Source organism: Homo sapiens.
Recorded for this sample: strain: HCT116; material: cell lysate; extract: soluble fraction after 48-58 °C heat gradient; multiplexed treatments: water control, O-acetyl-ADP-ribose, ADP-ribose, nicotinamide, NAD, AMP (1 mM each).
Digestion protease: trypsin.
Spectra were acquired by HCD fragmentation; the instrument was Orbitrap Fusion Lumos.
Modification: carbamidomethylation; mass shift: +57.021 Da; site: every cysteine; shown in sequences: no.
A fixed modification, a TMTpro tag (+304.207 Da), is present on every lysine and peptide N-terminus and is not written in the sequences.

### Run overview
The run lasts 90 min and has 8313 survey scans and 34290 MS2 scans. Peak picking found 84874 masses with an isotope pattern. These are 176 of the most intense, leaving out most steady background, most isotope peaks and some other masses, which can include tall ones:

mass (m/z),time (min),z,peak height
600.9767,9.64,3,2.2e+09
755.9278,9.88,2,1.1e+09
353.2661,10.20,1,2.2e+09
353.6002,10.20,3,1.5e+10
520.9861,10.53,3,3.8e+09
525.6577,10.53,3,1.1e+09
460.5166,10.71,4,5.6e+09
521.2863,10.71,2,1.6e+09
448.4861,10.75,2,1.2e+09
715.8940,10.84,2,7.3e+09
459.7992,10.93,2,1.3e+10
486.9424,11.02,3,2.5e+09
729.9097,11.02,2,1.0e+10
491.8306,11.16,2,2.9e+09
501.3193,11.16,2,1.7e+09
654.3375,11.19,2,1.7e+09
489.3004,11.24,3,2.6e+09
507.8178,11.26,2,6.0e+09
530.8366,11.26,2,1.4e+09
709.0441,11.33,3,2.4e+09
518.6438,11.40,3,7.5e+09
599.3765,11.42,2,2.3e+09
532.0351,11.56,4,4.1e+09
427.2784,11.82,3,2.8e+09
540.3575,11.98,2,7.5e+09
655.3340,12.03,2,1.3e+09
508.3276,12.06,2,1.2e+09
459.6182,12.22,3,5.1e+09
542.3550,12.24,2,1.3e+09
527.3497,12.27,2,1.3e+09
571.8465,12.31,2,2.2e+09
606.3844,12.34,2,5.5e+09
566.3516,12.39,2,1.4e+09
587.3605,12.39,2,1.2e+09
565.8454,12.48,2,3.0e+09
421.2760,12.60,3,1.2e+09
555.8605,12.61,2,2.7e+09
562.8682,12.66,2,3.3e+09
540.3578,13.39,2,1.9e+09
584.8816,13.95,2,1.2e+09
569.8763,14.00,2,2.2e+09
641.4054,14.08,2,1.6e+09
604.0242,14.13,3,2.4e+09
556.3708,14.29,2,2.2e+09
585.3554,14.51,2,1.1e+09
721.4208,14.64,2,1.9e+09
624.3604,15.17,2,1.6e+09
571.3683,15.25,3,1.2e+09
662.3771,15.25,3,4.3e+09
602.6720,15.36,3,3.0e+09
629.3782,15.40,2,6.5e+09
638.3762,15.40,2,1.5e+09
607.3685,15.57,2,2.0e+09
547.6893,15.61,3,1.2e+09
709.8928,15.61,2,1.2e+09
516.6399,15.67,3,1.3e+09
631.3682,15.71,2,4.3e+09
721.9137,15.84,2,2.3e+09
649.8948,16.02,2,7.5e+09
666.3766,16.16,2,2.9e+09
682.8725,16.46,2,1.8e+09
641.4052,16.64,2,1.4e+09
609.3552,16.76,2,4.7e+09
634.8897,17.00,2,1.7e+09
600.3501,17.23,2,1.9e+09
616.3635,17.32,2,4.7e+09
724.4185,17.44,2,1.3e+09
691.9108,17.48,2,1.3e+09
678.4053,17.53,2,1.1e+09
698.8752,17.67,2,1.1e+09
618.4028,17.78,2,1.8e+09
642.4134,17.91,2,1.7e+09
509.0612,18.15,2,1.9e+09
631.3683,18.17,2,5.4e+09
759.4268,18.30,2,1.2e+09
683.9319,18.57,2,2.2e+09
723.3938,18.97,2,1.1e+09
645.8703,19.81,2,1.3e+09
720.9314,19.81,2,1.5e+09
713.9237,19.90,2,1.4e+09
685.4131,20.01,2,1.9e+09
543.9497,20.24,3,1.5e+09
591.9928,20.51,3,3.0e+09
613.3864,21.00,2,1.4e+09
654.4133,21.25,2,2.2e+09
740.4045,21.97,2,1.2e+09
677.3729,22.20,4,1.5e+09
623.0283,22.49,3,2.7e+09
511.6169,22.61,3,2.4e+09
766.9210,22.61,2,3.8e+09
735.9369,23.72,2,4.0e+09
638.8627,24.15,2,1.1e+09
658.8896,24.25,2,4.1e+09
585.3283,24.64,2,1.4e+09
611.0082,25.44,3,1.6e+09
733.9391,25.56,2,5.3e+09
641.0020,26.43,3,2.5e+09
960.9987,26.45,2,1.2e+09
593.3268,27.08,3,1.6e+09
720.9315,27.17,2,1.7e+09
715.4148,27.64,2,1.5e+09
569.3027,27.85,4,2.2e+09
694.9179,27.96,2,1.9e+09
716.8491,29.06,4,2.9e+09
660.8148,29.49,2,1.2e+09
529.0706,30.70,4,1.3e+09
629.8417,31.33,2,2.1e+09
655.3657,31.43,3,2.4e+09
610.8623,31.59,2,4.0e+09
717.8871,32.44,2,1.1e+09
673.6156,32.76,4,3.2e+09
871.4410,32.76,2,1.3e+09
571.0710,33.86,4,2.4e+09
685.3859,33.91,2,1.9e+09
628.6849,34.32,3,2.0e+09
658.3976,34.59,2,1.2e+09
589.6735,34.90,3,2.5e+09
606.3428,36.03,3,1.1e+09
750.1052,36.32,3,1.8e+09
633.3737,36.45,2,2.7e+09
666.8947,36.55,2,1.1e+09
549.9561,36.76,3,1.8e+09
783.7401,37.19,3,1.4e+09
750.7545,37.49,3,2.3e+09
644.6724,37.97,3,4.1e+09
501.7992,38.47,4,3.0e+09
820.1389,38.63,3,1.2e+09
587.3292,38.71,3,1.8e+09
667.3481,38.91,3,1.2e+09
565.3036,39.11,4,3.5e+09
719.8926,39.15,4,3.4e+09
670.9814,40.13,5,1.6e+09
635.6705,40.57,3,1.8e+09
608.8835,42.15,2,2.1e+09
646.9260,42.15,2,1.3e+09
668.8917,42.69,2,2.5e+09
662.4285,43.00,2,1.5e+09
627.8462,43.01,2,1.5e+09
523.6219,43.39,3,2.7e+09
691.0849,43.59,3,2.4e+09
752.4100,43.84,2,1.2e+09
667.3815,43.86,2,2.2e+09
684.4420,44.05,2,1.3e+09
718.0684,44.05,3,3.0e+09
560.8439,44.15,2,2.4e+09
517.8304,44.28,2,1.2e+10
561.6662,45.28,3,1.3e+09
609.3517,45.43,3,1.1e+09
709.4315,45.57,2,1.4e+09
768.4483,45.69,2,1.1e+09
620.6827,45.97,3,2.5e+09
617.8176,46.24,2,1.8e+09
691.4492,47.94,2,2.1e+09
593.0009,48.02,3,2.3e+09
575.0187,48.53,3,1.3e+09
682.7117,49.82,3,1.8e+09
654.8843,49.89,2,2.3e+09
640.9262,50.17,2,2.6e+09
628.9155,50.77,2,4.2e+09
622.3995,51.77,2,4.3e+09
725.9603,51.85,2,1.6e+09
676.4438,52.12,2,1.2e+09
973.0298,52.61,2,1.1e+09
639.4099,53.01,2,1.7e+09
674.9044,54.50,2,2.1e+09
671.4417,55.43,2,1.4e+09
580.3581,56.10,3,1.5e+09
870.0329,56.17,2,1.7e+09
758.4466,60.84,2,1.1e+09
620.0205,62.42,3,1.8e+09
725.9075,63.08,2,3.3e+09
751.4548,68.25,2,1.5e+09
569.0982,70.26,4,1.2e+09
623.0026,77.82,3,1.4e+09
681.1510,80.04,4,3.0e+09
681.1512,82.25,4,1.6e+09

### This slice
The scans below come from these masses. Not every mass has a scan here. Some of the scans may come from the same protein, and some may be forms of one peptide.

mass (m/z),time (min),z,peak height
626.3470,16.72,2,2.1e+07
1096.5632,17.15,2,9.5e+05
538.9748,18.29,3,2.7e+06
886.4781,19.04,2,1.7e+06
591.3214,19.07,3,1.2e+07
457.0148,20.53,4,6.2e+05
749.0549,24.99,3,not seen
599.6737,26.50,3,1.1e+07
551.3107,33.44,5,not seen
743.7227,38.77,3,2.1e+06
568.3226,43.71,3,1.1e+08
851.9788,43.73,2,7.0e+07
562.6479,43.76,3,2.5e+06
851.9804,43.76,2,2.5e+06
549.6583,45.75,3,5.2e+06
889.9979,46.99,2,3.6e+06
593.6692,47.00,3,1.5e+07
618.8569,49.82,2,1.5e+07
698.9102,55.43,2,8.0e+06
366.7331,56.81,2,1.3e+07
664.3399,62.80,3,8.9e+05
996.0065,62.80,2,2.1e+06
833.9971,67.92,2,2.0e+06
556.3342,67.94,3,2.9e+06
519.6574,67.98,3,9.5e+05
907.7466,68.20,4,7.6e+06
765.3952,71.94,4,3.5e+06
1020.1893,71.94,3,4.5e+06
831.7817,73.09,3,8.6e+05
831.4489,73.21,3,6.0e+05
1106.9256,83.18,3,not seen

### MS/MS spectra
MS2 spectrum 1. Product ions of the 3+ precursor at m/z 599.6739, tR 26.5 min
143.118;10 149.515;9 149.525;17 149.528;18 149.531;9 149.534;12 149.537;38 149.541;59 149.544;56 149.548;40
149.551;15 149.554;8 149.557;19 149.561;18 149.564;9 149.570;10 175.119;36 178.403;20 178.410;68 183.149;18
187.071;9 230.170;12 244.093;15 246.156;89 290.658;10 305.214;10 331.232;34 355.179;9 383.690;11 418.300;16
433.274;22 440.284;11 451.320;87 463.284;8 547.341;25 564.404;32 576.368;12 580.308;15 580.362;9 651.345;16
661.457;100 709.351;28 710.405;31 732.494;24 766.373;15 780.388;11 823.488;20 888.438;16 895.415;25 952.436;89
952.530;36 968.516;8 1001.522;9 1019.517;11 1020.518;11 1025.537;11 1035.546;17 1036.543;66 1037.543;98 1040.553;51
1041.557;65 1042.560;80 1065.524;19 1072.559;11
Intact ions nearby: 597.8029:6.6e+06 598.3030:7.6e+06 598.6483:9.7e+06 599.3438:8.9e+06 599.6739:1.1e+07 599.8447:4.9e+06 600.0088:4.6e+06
Candidates:
#1 QM[Oxidation]EGEGIAPIK - very strong
Matched peaks:
  451.320 y1
  564.404 y2
  661.457 y3
  331.232 y3^2
  732.494 y4
  433.274 b1
  580.308 b2
  709.351 b3
  766.373 b4
  895.415 b5
  952.436 b6
  1065.524 b7
  888.438 b6-64
  1001.522 b7-64
  1072.559 b8-64
  244.093 int(GEG)
  305.214 whole tag

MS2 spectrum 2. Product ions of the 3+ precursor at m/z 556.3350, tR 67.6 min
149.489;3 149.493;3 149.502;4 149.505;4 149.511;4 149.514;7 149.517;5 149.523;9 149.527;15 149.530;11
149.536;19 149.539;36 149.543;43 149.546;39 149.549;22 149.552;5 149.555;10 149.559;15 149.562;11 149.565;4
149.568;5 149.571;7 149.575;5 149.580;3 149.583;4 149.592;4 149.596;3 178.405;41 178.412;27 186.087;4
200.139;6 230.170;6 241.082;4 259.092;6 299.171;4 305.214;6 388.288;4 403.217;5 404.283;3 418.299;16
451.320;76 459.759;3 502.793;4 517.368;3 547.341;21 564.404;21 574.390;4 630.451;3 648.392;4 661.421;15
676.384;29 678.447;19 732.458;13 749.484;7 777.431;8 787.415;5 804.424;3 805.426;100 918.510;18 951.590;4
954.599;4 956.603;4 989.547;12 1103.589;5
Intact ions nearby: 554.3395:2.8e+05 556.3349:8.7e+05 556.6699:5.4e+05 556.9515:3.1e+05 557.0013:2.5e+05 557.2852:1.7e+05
Candidates:
#1 LEEELANLK - very strong
Matched peaks:
  451.320 y1
  564.404 y2
  678.447 y3
  749.484 y4
  418.299 b1
  547.341 b2
  676.384 b3
  805.426 b4
  918.510 b5
  989.547 b6
  1103.589 b7
  661.421 y3-17
  732.458 y4-17
  787.415 b4-18
  648.392 a3
  777.431 a4
  186.087 int(AN)
  241.082 int(EE-18)
  259.092 int(EE)
  299.171 int(LAN)
  305.214 whole tag

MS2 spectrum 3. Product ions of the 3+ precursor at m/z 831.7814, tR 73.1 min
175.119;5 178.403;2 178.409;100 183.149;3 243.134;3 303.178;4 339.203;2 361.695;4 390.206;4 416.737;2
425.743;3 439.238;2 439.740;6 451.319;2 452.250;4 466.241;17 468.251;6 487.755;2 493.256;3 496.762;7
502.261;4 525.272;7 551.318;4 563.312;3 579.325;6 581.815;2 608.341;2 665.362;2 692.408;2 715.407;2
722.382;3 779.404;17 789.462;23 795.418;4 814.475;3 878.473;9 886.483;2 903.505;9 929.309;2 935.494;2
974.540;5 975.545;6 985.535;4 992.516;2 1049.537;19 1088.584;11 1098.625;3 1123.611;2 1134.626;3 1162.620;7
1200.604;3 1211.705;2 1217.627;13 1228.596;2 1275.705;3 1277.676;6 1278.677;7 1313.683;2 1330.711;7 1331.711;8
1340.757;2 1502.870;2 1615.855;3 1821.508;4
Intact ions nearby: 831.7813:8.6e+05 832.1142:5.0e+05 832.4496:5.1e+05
Candidates:
#1 M[Oxidation]VGGGGVGGGLLENANPLIYQR picked at isotope +1 - very strong
Matched peaks:
  175.119 y1
  303.178 y2
  466.241 y3
  579.325 y4
  692.408 y5
  789.462 y6
  903.505 y7
  974.540 y8
  1088.584 y9
  1217.627 y10
  1330.711 y11
  452.250 b1
  551.318 b2
  608.341 b3
  665.362 b4
  722.382 b5
  779.404 b6
  878.473 b7
  935.494 b8
  992.516 b9
  1049.537 b10
  1162.620 b11
  1275.705 b12
  886.483 y7-17
  1200.604 y10-17
  1313.683 y11-17
  715.407 b6-64
  814.475 b7-64
  985.535 b10-64
  1098.625 b11-64
  1211.705 b12-64
  1340.757 b13-64
  1134.626 a11
  243.134 int(LE)
  975.545 y8 M+1
  1331.711 y11 M+1

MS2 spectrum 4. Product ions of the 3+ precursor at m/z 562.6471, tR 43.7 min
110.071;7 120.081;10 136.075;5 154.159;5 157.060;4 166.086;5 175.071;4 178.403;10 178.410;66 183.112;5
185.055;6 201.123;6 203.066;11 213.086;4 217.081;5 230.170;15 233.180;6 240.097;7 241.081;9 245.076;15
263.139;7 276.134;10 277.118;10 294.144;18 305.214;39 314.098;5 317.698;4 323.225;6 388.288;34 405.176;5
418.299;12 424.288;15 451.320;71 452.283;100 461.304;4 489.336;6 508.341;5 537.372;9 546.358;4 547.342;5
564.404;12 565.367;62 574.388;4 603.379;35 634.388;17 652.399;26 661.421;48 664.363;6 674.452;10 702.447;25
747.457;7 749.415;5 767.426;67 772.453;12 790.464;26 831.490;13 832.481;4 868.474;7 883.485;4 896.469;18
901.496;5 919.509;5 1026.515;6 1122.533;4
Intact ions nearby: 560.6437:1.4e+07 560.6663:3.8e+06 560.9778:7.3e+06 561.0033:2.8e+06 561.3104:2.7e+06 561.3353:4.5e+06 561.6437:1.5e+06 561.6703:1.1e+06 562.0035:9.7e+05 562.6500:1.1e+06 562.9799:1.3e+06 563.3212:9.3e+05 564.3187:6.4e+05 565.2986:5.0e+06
Candidates:
#1 FLSDEEN[Ammonia-loss]LK - moderate
Matched peaks:
  451.320 y1
  564.404 y2
  661.421 y3
  790.464 y4
  919.509 y5
  452.283 b1
  565.367 b2
  652.399 b3
  767.426 b4
  896.469 b5
  1122.533 b7
  772.453 y4-18
  901.496 y5-18
  634.388 b3-18
  749.415 b4-18
  424.288 a1
  537.372 a2
  868.474 a5
  175.071 int(SD-28)
  183.112 int(LS-18)
  185.055 int(SD-18)
  201.123 int(LS)
  203.066 int(SD)
  217.081 int(DE-28)
  245.076 int(DE)
  120.081 F immonium
  305.214 whole tag

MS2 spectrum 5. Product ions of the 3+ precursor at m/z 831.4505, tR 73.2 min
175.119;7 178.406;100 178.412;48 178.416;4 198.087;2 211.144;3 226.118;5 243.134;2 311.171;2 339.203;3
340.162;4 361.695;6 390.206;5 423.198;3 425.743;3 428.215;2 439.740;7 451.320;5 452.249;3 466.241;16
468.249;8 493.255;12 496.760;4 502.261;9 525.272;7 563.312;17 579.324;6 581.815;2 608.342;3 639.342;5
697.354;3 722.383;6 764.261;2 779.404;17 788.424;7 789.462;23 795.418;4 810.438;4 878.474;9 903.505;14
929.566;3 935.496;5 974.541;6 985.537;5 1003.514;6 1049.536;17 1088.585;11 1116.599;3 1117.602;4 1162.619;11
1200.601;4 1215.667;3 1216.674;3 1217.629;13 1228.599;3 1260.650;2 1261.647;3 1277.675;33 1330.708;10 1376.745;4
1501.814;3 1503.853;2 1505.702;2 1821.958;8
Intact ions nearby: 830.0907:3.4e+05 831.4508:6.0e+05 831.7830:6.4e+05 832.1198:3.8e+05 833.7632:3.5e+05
Candidates:
#1 M[Oxidation]VGGGGVGGGLLENANPLIYQR - very strong
Matched peaks:
  175.119 y1
  466.241 y3
  579.324 y4
  789.462 y6
  903.505 y7
  974.541 y8
  1088.585 y9
  1217.629 y10
  1330.708 y11
  452.249 b1
  608.342 b3
  722.383 b5
  779.404 b6
  878.474 b7
  935.496 b8
  1049.536 b10
  1162.619 b11
  1200.601 y10-17
  985.537 b10-64
  428.215 int(LENA)

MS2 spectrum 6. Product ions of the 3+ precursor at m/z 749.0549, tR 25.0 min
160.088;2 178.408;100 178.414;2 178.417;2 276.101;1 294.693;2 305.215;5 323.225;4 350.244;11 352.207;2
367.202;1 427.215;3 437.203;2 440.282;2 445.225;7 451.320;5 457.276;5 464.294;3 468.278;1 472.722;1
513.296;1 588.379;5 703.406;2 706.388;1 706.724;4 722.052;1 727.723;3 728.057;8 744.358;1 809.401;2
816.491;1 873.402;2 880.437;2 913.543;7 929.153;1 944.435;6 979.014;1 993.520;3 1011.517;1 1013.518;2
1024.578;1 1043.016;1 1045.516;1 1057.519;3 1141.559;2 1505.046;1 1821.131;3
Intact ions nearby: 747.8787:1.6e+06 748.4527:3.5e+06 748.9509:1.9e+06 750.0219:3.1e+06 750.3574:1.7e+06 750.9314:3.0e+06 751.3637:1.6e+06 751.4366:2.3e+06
Candidates:
#1 YM[Oxidation]EEAIM[Oxidation]QPLDHK - very strong
Matched peaks:
  451.320 y1
  588.379 y2
  294.693 y2^2
  703.406 y3
  352.207 y3^2
  816.491 y4
  913.543 y5
  457.276 y5^2
  468.278 b1
  744.358 b3
  873.402 b4
  944.435 b5
  1057.519 b6
  1024.578 y6-17
  880.437 y12-18^2
  809.401 b4-64
  993.520 b6-64
  440.282 a1
  727.723 parent-64^3
  305.215 whole tag

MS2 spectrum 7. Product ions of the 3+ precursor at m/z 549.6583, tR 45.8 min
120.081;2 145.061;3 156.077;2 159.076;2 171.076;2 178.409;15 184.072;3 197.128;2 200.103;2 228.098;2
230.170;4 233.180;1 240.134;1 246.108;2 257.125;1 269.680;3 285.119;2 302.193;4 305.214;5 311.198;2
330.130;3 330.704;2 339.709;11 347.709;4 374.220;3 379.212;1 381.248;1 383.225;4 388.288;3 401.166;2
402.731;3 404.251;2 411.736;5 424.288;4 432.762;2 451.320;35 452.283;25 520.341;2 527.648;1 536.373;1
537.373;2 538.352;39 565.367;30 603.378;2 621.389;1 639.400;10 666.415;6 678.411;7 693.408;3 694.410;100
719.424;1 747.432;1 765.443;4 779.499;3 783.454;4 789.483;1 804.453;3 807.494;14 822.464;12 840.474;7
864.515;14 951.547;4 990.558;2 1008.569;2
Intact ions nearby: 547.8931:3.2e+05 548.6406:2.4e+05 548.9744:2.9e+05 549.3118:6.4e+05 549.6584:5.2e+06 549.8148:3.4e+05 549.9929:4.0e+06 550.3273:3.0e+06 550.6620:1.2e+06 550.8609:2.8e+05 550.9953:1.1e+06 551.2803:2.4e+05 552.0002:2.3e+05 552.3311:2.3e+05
Candidates:
#1 FIEIGSGTSK - very strong
Matched peaks:
  451.320 y1
  538.352 y2
  269.680 y2^2
  639.400 y3
  783.454 y5
  840.474 y6
  452.283 b1
  565.367 b2
  694.410 b3
  807.494 b4
  864.515 b5
  951.547 b6
  1008.569 b7
  520.341 y2-18
  621.389 y3-18
  311.198 y3-18^2
  678.411 y4-18
  339.709 y4-18^2
  765.443 y5-18
  383.225 y5-18^2
  822.464 y6-18
  411.736 y6-18^2
  789.483 b4-18
  990.558 b7-18
  424.288 a1
  537.373 a2
  666.415 a3
  779.499 a4
  145.061 int(GS)
  159.076 int(GT)
  228.098 int(SGT-18)
  246.108 int(SGT)
  120.081 F immonium
  305.214 whole tag

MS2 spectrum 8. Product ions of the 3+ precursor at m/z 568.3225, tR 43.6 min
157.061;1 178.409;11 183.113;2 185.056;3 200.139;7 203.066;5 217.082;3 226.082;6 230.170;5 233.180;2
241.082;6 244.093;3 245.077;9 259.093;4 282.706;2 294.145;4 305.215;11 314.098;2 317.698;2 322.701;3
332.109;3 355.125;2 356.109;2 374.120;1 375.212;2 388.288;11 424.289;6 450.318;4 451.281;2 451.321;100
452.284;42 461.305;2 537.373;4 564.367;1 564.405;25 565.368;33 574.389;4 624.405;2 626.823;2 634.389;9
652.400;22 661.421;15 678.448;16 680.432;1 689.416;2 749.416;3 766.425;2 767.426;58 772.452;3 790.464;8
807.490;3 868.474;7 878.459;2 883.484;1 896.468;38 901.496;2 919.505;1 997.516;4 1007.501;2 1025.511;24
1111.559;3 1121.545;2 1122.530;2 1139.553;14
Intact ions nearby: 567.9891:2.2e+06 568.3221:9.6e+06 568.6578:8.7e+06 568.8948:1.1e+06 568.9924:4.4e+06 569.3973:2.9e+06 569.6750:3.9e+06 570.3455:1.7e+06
Candidates:
#1 FLSDEENLK - very strong
Matched peaks:
  451.321 y1
  564.405 y2
  282.706 y2^2
  678.448 y3
  807.490 y4
  452.284 b1
  565.368 b2
  652.400 b3
  767.426 b4
  896.468 b5
  1025.511 b6
  1139.553 b7
  661.421 y3-17
  790.464 y4-17
  919.505 y5-17
  634.389 b3-18
  749.416 b4-18
  878.459 b5-18
  1007.501 b6-18
  1121.545 b7-18
  1122.530 b7-17
  424.289 a1
  537.373 a2
  624.405 a3
  868.474 a5
  997.516 a6
  1111.559 a7
  185.056 int(SD-18)
  203.066 int(SD)
  217.082 int(DE-28)
  226.082 int(EN-18)
  241.082 int(EE-18)
  244.093 int(EN)
  245.077 int(DE)
  259.093 int(EE)
  314.098 int(SDE-18)
  332.109 int(SDE)
  356.109 int(DEE-18)
  374.120 int(DEE)
  305.215 whole tag

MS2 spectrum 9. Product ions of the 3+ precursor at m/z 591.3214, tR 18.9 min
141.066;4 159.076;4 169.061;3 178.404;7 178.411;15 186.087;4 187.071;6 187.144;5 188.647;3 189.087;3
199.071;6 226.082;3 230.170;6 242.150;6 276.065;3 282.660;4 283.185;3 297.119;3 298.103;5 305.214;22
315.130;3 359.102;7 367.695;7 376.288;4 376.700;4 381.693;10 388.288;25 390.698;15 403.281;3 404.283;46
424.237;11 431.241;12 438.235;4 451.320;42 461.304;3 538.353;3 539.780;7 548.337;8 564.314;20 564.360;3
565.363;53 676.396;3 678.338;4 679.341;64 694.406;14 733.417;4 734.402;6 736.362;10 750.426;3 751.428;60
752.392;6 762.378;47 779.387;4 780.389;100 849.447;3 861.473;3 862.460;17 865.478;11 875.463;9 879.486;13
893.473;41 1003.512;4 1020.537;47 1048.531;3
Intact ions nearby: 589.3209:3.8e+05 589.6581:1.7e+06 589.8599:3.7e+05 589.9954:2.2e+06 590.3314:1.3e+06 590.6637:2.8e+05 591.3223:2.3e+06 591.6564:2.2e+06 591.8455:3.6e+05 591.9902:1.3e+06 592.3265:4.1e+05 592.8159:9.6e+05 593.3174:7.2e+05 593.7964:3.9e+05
Candidates:
#1 VCDTLQGENK - very strong
Matched peaks:
  451.320 y1
  565.363 y2
  283.185 y2^2
  694.406 y3
  751.428 y4
  879.486 y5
  404.283 b1
  564.314 b2
  679.341 b3
  780.389 b4
  893.473 b5
  548.337 y2-17
  676.396 y3-18
  733.417 y4-18
  734.402 y4-17
  861.473 y5-18
  862.460 y5-17
  431.241 y5-18^2
  762.378 b4-18
  875.463 b5-18
  1003.512 b6-18
  376.288 a1
  752.392 a4
  865.478 a5
  159.076 int(GE-28)
  169.061 int(GE-18)
  186.087 int(QG)
  187.071 int(GE)
  242.150 int(LQ)
  276.065 int(CD)
  297.119 int(QGE-18)
  315.130 int(QGE)
  305.214 whole tag

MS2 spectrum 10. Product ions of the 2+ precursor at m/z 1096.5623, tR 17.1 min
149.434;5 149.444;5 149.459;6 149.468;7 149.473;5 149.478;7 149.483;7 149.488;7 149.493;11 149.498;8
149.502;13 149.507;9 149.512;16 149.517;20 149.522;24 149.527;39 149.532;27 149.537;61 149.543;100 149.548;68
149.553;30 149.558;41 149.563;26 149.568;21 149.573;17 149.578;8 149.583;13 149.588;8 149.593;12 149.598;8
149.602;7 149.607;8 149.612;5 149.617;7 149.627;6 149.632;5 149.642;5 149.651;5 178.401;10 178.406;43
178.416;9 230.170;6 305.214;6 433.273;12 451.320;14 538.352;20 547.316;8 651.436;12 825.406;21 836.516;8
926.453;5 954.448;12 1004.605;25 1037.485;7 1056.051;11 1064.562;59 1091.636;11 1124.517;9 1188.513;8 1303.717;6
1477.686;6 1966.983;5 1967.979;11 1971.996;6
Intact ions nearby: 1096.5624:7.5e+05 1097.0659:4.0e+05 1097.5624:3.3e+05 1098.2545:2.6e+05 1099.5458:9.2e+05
Candidates:
#1 QNYDEM[Oxidation]SPAGQISK - strong
Matched peaks:
  451.320 y1
  538.352 y2
  651.436 y3
  836.516 y5
  1004.605 y7
  1091.636 y8
  433.273 b1
  547.316 b2
  825.406 b4
  954.448 b5
  1188.513 b7
  1303.717 y10-64
  1037.485 b6-64
  1124.517 b7-64
  1477.686 b11-64
  926.453 a5
  1064.562 parent-64^2
  305.214 whole tag

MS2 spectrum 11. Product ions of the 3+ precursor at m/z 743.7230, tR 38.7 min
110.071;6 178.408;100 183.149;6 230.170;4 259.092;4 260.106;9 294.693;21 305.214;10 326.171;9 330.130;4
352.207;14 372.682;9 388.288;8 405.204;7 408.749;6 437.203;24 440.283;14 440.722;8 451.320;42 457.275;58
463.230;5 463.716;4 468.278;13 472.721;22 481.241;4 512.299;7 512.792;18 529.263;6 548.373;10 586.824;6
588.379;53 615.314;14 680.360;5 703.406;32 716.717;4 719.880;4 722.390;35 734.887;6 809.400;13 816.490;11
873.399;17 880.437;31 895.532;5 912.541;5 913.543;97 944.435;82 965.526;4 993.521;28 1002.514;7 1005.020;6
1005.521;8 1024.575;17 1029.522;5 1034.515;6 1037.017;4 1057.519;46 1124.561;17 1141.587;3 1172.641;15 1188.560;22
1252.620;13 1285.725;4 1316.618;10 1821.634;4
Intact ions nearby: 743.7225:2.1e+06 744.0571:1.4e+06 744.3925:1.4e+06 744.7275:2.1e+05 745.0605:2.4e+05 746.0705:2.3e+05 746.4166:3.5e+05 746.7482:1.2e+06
Compared with scan 6, the neutral mass is about 16.00 Da lighter. Recurring here: scan 6's y1, y2, y2^2, y3, y3^2, y4, y5 and y5^2.
Candidates:
#1 YM[Oxidation]EEAIMQPLDHK - very strong
Matched peaks:
  451.320 y1
  588.379 y2
  294.693 y2^2
  703.406 y3
  352.207 y3^2
  816.490 y4
  408.749 y4^2
  913.543 y5
  457.275 y5^2
  1172.641 y7
  586.824 y7^2
  1285.725 y8
  468.278 b1
  615.314 b2
  873.399 b4
  944.435 b5
  1057.519 b6
  1188.560 b7
  1316.618 b8
  895.532 y5-18
  1024.575 y6-17
  512.299 y6-18^2
  512.792 y6-17^2
  734.887 y10-17^2
  680.360 b3-64
  809.400 b4-64
  880.437 b5-64
  993.521 b6-64
  1124.561 b7-64
  1252.620 b8-64
  440.283 a1
  1029.522 a6
  722.390 parent-64^3
  259.092 int(EE)
  260.106 int(MQ)
  326.171 int(PLD)
  330.130 int(EEA)
  463.230 int(PLDH)
  110.071 H immonium
  305.214 whole tag

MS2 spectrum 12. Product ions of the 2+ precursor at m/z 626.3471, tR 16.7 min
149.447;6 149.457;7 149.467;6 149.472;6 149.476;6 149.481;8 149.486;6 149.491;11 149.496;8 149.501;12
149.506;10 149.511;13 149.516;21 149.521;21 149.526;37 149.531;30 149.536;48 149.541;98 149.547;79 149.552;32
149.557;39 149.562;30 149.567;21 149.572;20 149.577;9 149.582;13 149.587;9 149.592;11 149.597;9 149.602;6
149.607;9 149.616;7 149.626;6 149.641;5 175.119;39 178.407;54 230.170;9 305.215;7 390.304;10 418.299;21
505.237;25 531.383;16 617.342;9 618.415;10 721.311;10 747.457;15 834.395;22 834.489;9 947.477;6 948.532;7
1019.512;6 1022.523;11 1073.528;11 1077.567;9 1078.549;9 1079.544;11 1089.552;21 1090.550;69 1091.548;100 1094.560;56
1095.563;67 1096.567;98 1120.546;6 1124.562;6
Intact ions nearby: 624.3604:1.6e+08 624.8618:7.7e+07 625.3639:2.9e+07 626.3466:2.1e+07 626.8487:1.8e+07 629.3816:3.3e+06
Candidates:
#1 LLSESNER - strong
Matched peaks:
  175.119 y1
  505.237 y4
  721.311 y6
  834.395 y7
  418.299 b1
  531.383 b2
  618.415 b3
  747.457 b4
  834.489 b5
  948.532 b6
  1077.567 b7
  390.304 a1
  617.342 parent-18^2
  305.215 whole tag

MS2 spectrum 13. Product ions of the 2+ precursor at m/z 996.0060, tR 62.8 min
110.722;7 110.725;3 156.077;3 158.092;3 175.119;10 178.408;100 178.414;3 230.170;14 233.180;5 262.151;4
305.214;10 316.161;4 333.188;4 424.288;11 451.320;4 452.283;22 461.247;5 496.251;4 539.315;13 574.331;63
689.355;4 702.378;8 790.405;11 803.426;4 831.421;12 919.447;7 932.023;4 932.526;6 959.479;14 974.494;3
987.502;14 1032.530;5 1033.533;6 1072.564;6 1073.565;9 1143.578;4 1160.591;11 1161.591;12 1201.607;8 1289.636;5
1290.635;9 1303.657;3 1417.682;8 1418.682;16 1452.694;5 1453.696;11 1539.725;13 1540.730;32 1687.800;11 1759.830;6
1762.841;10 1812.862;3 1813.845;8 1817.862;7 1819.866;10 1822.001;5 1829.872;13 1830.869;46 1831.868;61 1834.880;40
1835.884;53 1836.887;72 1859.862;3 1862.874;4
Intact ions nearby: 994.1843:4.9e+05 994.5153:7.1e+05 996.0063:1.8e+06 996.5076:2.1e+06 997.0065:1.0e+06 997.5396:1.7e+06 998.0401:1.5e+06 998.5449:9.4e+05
Candidates:
#1 FSYEQLETDLQASR - very strong
Matched peaks:
  175.119 y1
  262.151 y2
  333.188 y3
  461.247 y4
  574.331 y5
  689.355 y6
  790.405 y7
  919.447 y8
  1032.530 y9
  1160.591 y10
  1289.636 y11
  1452.694 y12
  1539.725 y13
  452.283 b1
  539.315 b2
  702.378 b3
  831.421 b4
  959.479 b5
  1072.564 b6
  1201.607 b7
  1417.682 b9
  158.092 y1-17
  316.161 y3-17
  424.288 a1
  803.426 a4
  305.214 whole tag
  1033.533 y9 M+1
  1161.591 y10 M+1

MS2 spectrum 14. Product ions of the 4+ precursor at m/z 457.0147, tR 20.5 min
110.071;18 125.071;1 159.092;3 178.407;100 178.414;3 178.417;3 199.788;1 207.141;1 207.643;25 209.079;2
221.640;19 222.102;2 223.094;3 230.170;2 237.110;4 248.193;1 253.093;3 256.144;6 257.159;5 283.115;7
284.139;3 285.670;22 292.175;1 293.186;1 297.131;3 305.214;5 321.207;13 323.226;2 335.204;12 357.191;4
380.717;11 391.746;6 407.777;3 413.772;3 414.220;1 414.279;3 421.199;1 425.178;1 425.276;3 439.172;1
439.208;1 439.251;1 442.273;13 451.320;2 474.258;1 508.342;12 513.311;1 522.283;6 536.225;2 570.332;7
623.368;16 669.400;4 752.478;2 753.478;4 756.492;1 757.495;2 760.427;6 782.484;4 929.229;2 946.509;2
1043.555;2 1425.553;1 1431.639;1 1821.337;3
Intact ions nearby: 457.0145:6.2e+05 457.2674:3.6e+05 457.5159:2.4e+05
Candidates:
#1 HAGVLPWHDGK - very strong
Matched peaks:
  451.320 y1
  508.342 y2
  623.368 y3
  760.427 y4
  380.717 y4^2
  946.509 y5
  1043.555 y6
  522.283 y6^2
  442.273 b1
  221.640 b1^2
  513.311 b2
  257.159 b2^2
  570.332 b3
  285.670 b3^2
  669.400 b4
  335.204 b4^2
  782.484 b5
  391.746 b5^2
  414.279 a1
  253.093 int(HD)
  256.144 int(PW-28)
  284.139 int(PW)
  421.199 int(PWH)
  439.172 int(WHD)
  536.225 int(PWHD)
  110.071 H immonium
  159.092 W immonium
  305.214 whole tag

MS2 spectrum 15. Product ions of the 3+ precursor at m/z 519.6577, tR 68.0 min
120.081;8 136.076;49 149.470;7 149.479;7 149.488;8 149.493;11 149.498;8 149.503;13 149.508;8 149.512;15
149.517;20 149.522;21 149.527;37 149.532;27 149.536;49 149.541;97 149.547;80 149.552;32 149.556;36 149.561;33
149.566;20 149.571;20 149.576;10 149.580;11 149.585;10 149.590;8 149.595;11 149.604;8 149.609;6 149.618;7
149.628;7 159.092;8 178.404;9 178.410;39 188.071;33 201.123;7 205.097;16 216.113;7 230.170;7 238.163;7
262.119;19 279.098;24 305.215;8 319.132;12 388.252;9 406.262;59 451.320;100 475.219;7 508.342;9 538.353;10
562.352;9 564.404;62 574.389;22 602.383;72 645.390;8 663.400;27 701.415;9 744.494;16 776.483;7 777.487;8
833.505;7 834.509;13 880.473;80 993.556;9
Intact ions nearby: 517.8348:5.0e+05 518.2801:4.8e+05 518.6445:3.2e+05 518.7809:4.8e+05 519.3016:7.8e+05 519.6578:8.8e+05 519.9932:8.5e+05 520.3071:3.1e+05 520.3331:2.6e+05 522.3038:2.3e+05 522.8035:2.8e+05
Candidates:
#1 TPVYDLLK - strong
Matched peaks:
  451.320 y1
  564.404 y2
  406.262 b1
  602.383 b3
  880.473 b5
  993.556 b6
  388.252 y4-17^2
  574.389 a3
  475.219 int(PVYD)
  136.076 Y immonium
  305.215 whole tag

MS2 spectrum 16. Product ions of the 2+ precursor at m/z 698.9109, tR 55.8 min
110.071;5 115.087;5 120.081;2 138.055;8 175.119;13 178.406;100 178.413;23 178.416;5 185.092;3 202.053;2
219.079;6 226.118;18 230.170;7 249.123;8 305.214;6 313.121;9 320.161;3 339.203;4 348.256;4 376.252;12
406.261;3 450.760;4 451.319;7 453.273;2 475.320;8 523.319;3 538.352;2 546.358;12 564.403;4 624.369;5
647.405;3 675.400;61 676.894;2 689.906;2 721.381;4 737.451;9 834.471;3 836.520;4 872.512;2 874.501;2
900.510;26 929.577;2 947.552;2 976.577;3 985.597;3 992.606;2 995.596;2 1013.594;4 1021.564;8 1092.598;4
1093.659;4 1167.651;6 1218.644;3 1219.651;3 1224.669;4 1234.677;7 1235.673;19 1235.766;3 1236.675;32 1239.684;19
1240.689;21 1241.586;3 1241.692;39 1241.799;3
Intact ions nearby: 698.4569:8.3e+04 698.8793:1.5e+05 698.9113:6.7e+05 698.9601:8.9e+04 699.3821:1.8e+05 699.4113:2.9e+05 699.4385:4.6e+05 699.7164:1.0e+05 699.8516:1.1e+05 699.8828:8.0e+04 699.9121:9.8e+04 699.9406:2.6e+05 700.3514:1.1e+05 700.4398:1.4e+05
Candidates:
#1 AFTLVSAVER - strong
Matched peaks:
  175.119 y1
  874.501 y8
  1021.564 y9
  376.252 b1
  523.319 b2
  624.369 b3
  737.451 b4
  836.520 b5
  1093.659 b8
  976.577 b7-18
  348.256 a1
  689.906 parent-18^2
  120.081 F immonium
  305.214 whole tag

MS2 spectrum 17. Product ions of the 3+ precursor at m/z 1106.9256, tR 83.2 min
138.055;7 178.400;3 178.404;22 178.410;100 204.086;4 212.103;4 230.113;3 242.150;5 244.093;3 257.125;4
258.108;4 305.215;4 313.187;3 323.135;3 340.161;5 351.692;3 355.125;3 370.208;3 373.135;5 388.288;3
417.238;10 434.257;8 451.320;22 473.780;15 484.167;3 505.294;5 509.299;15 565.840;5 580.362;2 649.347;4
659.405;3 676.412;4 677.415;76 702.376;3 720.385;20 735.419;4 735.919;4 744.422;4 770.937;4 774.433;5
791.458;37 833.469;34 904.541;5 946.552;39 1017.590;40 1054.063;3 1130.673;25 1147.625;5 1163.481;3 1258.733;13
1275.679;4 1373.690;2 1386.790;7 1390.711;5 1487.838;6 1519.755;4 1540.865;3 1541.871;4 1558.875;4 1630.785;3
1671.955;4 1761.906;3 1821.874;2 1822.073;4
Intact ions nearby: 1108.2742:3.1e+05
Candidates:
#1 EAGSALLALQQTALQEDQENINPEK - very strong
Matched peaks:
  451.320 y1
  580.362 y2
  677.415 y3
  791.458 y4
  904.541 y5
  1147.625 y7
  1275.679 y8
  1390.711 y9
  1519.755 y10
  434.257 b1
  505.294 b2
  649.347 b4
  720.385 b5
  833.469 b6
  946.552 b7
  1017.590 b8
  1130.673 b9
  1258.733 b10
  1386.790 b11
  1487.838 b12
  1558.875 b13
  1671.955 b14
  659.405 y3-18
  774.433 y4-17
  1373.690 y9-17
  1630.785 y11-17
  702.376 b5-18
  1540.865 b13-18
  212.103 int(NP)
  230.113 int(QT)
  242.150 int(LQ)
  244.093 int(DQ)
  257.125 int(QQ)
  258.108 int(QE)
  313.187 int(ALQ)
  355.125 int(QED-18)
  370.208 int(LQQ)
  373.135 int(QED)
  305.215 whole tag
  1541.871 b13-18 M+1

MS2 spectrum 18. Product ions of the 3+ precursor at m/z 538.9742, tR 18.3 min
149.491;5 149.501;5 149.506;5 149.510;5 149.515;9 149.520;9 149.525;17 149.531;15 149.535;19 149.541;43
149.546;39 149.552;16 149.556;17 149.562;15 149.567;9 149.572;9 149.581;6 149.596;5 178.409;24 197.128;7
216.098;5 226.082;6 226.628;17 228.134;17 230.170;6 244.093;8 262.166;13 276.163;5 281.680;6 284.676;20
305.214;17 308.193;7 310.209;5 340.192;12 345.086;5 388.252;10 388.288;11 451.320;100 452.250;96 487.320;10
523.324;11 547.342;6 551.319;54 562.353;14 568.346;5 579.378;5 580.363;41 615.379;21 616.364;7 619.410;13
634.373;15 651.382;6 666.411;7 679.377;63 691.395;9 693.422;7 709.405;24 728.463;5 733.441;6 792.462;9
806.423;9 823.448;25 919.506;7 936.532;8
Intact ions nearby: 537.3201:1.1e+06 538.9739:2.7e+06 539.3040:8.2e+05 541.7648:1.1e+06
Candidates:
#1 M[Oxidation]VQLNEEK - very strong
Matched peaks:
  451.320 y1
  580.363 y2
  709.405 y3
  823.448 y4
  936.532 y5
  452.250 b1
  551.319 b2
  679.377 b3
  792.462 b4
  562.353 y2-18
  281.680 y2-18^2
  691.395 y3-18
  806.423 y4-17
  919.506 y5-17
  487.320 b2-64
  615.379 b3-64
  728.463 b4-64
  523.324 a2
  651.382 a3
  216.098 int(NE-28)
  226.082 int(NE-18)
  228.134 int(VQ)
  244.093 int(NE)
  305.214 whole tag

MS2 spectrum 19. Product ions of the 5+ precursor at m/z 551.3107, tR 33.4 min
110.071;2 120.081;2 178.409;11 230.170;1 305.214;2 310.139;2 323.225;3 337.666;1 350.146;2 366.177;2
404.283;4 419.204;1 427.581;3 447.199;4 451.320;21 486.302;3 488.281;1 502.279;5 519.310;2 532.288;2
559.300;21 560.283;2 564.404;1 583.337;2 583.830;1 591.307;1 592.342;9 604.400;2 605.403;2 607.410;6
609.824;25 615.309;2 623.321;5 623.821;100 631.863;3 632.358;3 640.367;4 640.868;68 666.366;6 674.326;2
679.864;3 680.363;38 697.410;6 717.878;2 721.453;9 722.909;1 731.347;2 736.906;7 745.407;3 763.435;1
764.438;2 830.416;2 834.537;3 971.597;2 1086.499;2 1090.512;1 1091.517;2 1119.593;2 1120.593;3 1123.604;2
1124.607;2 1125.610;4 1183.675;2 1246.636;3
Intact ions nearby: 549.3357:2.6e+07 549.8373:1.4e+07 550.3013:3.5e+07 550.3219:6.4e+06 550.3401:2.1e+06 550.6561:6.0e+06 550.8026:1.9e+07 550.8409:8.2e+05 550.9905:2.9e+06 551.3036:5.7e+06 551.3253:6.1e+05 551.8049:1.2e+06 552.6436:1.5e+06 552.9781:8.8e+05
Candidates:
#1 VANREENEILPPDHLNGVK - very strong
Matched peaks:
  451.320 y1
  607.410 y3
  721.453 y4
  834.537 y5
  971.597 y6
  486.302 y6^2
  1183.675 y8
  592.342 y8^2
  640.868 y9^2
  427.581 y9^3
  697.410 y10^2
  404.283 b1
  502.279 b6^2
  559.300 b7^2
  1246.636 b8
  623.821 b8^2
  680.363 b9^2
  736.906 b10^2
  583.337 y8-18^2
  583.830 y8-17^2
  631.863 y9-18^2
  632.358 y9-17^2
  615.309 b8-17^2
  310.139 int(PPD)
  350.146 int(PDH)
  366.177 int(DHL)
  447.199 int(PPDH)
  560.283 int(PPDHL)
  674.326 int(PPDHLN)
  110.071 H immonium
  305.214 whole tag

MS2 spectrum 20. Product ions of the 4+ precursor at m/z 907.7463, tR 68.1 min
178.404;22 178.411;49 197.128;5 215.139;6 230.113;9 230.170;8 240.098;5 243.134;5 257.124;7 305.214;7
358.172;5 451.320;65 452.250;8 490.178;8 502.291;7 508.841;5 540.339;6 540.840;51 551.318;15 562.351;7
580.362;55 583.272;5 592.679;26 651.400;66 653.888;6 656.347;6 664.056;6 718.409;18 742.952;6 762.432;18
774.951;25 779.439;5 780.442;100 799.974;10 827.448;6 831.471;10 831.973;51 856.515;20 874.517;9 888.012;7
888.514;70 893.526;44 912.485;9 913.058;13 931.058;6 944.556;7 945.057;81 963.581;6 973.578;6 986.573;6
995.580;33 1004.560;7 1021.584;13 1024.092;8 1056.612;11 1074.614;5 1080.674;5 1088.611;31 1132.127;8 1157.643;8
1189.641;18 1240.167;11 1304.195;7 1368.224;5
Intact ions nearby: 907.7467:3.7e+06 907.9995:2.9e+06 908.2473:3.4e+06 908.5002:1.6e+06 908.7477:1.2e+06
Candidates:
#1 M[Oxidation]VPKPEEINLLTGESDTQQIEAEK - very strong
Matched peaks:
  451.320 y1
  580.362 y2
  651.400 y3
  780.442 y4
  893.526 y5
  1021.584 y6
  452.250 b1
  551.318 b2
  1080.674 b4
  540.840 b4^2
  653.888 b6^2
  718.409 b7^2
  774.951 b8^2
  831.973 b9^2
  888.514 b10^2
  945.057 b11^2
  995.580 b12^2
  1024.092 b13^2
  1088.611 b14^2
  1132.127 b15^2
  1189.641 b16^2
  1240.167 b17^2
  1304.195 b18^2
  1368.224 b19^2
  562.351 y2-18
  762.432 y4-18
  1004.560 y6-17
  502.291 y6-18^2
  986.573 b12-18^2
  197.128 int(VP)
  215.139 int(LT)
  230.113 int(TQ)
  243.134 int(EI)
  257.124 int(QQ)
  358.172 int(TQQ)
  583.272 int(PEEIN)
  305.214 whole tag

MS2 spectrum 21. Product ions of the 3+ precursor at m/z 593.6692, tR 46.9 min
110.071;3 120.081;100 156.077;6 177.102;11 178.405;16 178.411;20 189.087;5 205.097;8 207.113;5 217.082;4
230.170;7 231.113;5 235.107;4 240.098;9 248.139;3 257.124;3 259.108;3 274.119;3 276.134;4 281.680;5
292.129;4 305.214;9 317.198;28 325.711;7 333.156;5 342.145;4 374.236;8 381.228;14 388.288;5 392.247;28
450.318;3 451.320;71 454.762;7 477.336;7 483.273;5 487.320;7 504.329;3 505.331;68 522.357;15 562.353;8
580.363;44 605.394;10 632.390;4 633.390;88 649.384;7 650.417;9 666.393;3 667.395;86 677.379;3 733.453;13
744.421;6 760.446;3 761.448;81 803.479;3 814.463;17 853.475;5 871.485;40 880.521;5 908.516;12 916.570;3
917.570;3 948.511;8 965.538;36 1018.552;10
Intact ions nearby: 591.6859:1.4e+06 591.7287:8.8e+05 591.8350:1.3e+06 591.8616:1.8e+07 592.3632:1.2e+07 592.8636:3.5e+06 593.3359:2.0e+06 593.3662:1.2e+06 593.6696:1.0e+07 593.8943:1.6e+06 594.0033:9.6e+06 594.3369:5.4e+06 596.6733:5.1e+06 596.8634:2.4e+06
Candidates:
#1 SLQQFGFSEK - very strong
Matched peaks:
  451.320 y1
  580.363 y2
  667.395 y3
  814.463 y4
  871.485 y5
  1018.552 y6
  392.247 b1
  505.331 b2
  633.390 b3
  761.448 b4
  908.516 b5
  965.538 b6
  562.353 y2-18
  281.680 y2-18^2
  649.384 y3-18
  853.475 y5-18
  487.320 b2-18
  744.421 b4-17
  948.511 b6-17
  477.336 a2
  605.394 a3
  733.453 a4
  880.521 a5
  177.102 int(FG-28)
  189.087 int(SE-28)
  205.097 int(FG)
  207.113 int(FS-28)
  217.082 int(SE)
  235.107 int(FS)
  248.139 int(QF-28)
  257.124 int(QQ)
  274.119 int(GFS-18)
  276.134 int(QF)
  292.129 int(GFS)
  333.156 int(QFG)
  120.081 F immonium
  305.214 whole tag

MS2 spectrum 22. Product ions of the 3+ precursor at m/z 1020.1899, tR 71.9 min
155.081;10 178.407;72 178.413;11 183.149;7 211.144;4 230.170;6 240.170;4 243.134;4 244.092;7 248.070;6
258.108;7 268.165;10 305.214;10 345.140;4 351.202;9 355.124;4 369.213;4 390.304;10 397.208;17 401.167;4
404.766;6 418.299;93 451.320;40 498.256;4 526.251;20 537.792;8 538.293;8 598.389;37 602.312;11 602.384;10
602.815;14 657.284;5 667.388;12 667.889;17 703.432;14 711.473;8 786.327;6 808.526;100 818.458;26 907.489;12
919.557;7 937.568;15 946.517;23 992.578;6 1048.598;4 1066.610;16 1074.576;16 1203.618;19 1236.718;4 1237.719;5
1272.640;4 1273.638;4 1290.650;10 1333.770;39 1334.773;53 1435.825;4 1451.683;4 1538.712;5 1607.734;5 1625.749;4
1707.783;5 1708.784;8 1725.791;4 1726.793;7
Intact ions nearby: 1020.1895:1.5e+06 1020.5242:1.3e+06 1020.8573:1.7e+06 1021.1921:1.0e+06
Candidates:
#1 LPSTDQQESCSSTPGLEEPLFK - very strong
Matched peaks:
  451.320 y1
  598.389 y2
  711.473 y3
  808.526 y4
  404.766 y4^2
  937.568 y5
  1066.610 y6
  1236.718 y8
  1333.770 y9
  667.388 y9^2
  418.299 b1
  602.384 b3
  703.432 b4
  818.458 b5
  946.517 b6
  1074.576 b7
  1203.618 b8
  1290.650 b9
  1725.791 b13
  919.557 y5-18
  1048.598 y6-18
  1272.640 b9-18
  1707.783 b13-18
  390.304 a1
  155.081 int(PG)
  183.149 int(PL-28)
  211.144 int(PL)
  243.134 int(LE)
  244.092 int(DQ)
  248.070 int(SC)
  258.108 int(QE)
  268.165 int(PGL)
  345.140 int(TDQ)
  369.213 int(TPGL)
  397.208 int(PGLE)
  401.167 int(PSTD)
  526.251 int(PGLEE)
  657.284 int(PSTDQQ)
  305.214 whole tag
  667.889 y9^2 M+1
  1237.719 y8 M+1
  1273.638 b9-18 M+1
  1334.773 y9 M+1
  1708.784 b13-18 M+1
  1726.793 b13 M+1

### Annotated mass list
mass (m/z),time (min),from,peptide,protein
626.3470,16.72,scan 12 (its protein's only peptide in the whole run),LLSESNER,PPFIA1 (or a close relative) (rests on one peptide)
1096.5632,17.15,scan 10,QNYDEM[Oxidation]SPAGQISK,GOLGB1
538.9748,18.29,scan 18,M[Oxidation]VQLNEEK,GOLGB1
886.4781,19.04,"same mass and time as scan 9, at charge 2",VCDTLQGENK,GOLGB1
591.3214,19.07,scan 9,VCDTLQGENK,GOLGB1
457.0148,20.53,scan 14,HAGVLPWHDGK,CLPTM1L
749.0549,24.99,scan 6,YM[Oxidation]EEAIM[Oxidation]QPLDHK,PTS
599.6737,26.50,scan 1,QM[Oxidation]EGEGIAPIK,GOLGB1
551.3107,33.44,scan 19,VANREENEILPPDHLNGVK,SDF4
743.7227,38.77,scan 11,YM[Oxidation]EEAIMQPLDHK,PTS
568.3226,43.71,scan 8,FLSDEENLK,PTS
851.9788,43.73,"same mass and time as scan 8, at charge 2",FLSDEENLK,PTS
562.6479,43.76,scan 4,FLSDEEN[Ammonia-loss]LK (uncertain),"PTS, if the peptide is right"
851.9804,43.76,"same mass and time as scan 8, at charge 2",FLSDEENLK,PTS
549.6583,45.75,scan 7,FIEIGSGTSK,TARBP2
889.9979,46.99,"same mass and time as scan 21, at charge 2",SLQQFGFSEK,CLPTM1L
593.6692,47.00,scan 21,SLQQFGFSEK,CLPTM1L
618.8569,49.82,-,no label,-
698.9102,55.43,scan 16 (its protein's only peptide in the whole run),AFTLVSAVER,TGFBRAP1 (rests on one peptide)
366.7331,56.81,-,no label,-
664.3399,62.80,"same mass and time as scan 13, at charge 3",FSYEQLETDLQASR,GOLGB1
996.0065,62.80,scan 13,FSYEQLETDLQASR,GOLGB1
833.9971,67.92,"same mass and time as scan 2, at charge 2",LEEELANLK,GOLGB1
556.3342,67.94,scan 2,LEEELANLK,GOLGB1
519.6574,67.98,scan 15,TPVYDLLK,TARBP2
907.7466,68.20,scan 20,M[Oxidation]VPKPEEINLLTGESDTQQIEAEK,CLPTM1L
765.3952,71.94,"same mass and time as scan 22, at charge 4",LPSTDQQESCSSTPGLEEPLFK,GOLGB1
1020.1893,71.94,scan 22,LPSTDQQESCSSTPGLEEPLFK,GOLGB1
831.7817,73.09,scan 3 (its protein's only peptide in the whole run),M[Oxidation]VGGGGVGGGLLENANPLIYQR picked at isotope +1,CIAO2B (rests on one peptide)
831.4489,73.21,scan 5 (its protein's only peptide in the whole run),M[Oxidation]VGGGGVGGGLLENANPLIYQR,CIAO2B (rests on one peptide)
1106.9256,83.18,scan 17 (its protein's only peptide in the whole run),EAGSALLALQQTALQEDQENINPEK,CCNA2 (rests on one peptide)

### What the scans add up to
- Scans 1, 2, 9, 10, 13, 18 and 22: 7 peptides of Golgin subfamily B member 1 (GOLGB1, Q14789). These scans cover residues 600-610, 914-921, 961-974, 1012-1020, 1248-1269, 2278-2287 and 2354-2367 of its 3259 residues.
- Scans 6, 8 and 11: 2 peptides of 6-pyruvoyl tetrahydrobiopterin synthase (PTS, Q03393). These scans cover residues 30-38 and 79-91 of its 145 residues. Scan 4 may belong here too.
- Scans 7 and 15: 2 peptides of RISC-loading complex subunit TARBP2 (TARBP2, Q15633). These scans cover residues 45-52 and 201-210 of its 366 residues.
- Scans 14, 20 and 21: 3 peptides of Lipid scramblase CLPTM1L (CLPTM1L, Q96KA5). These scans cover residues 112-122, 134-157 and 261-270 of its 538 residues.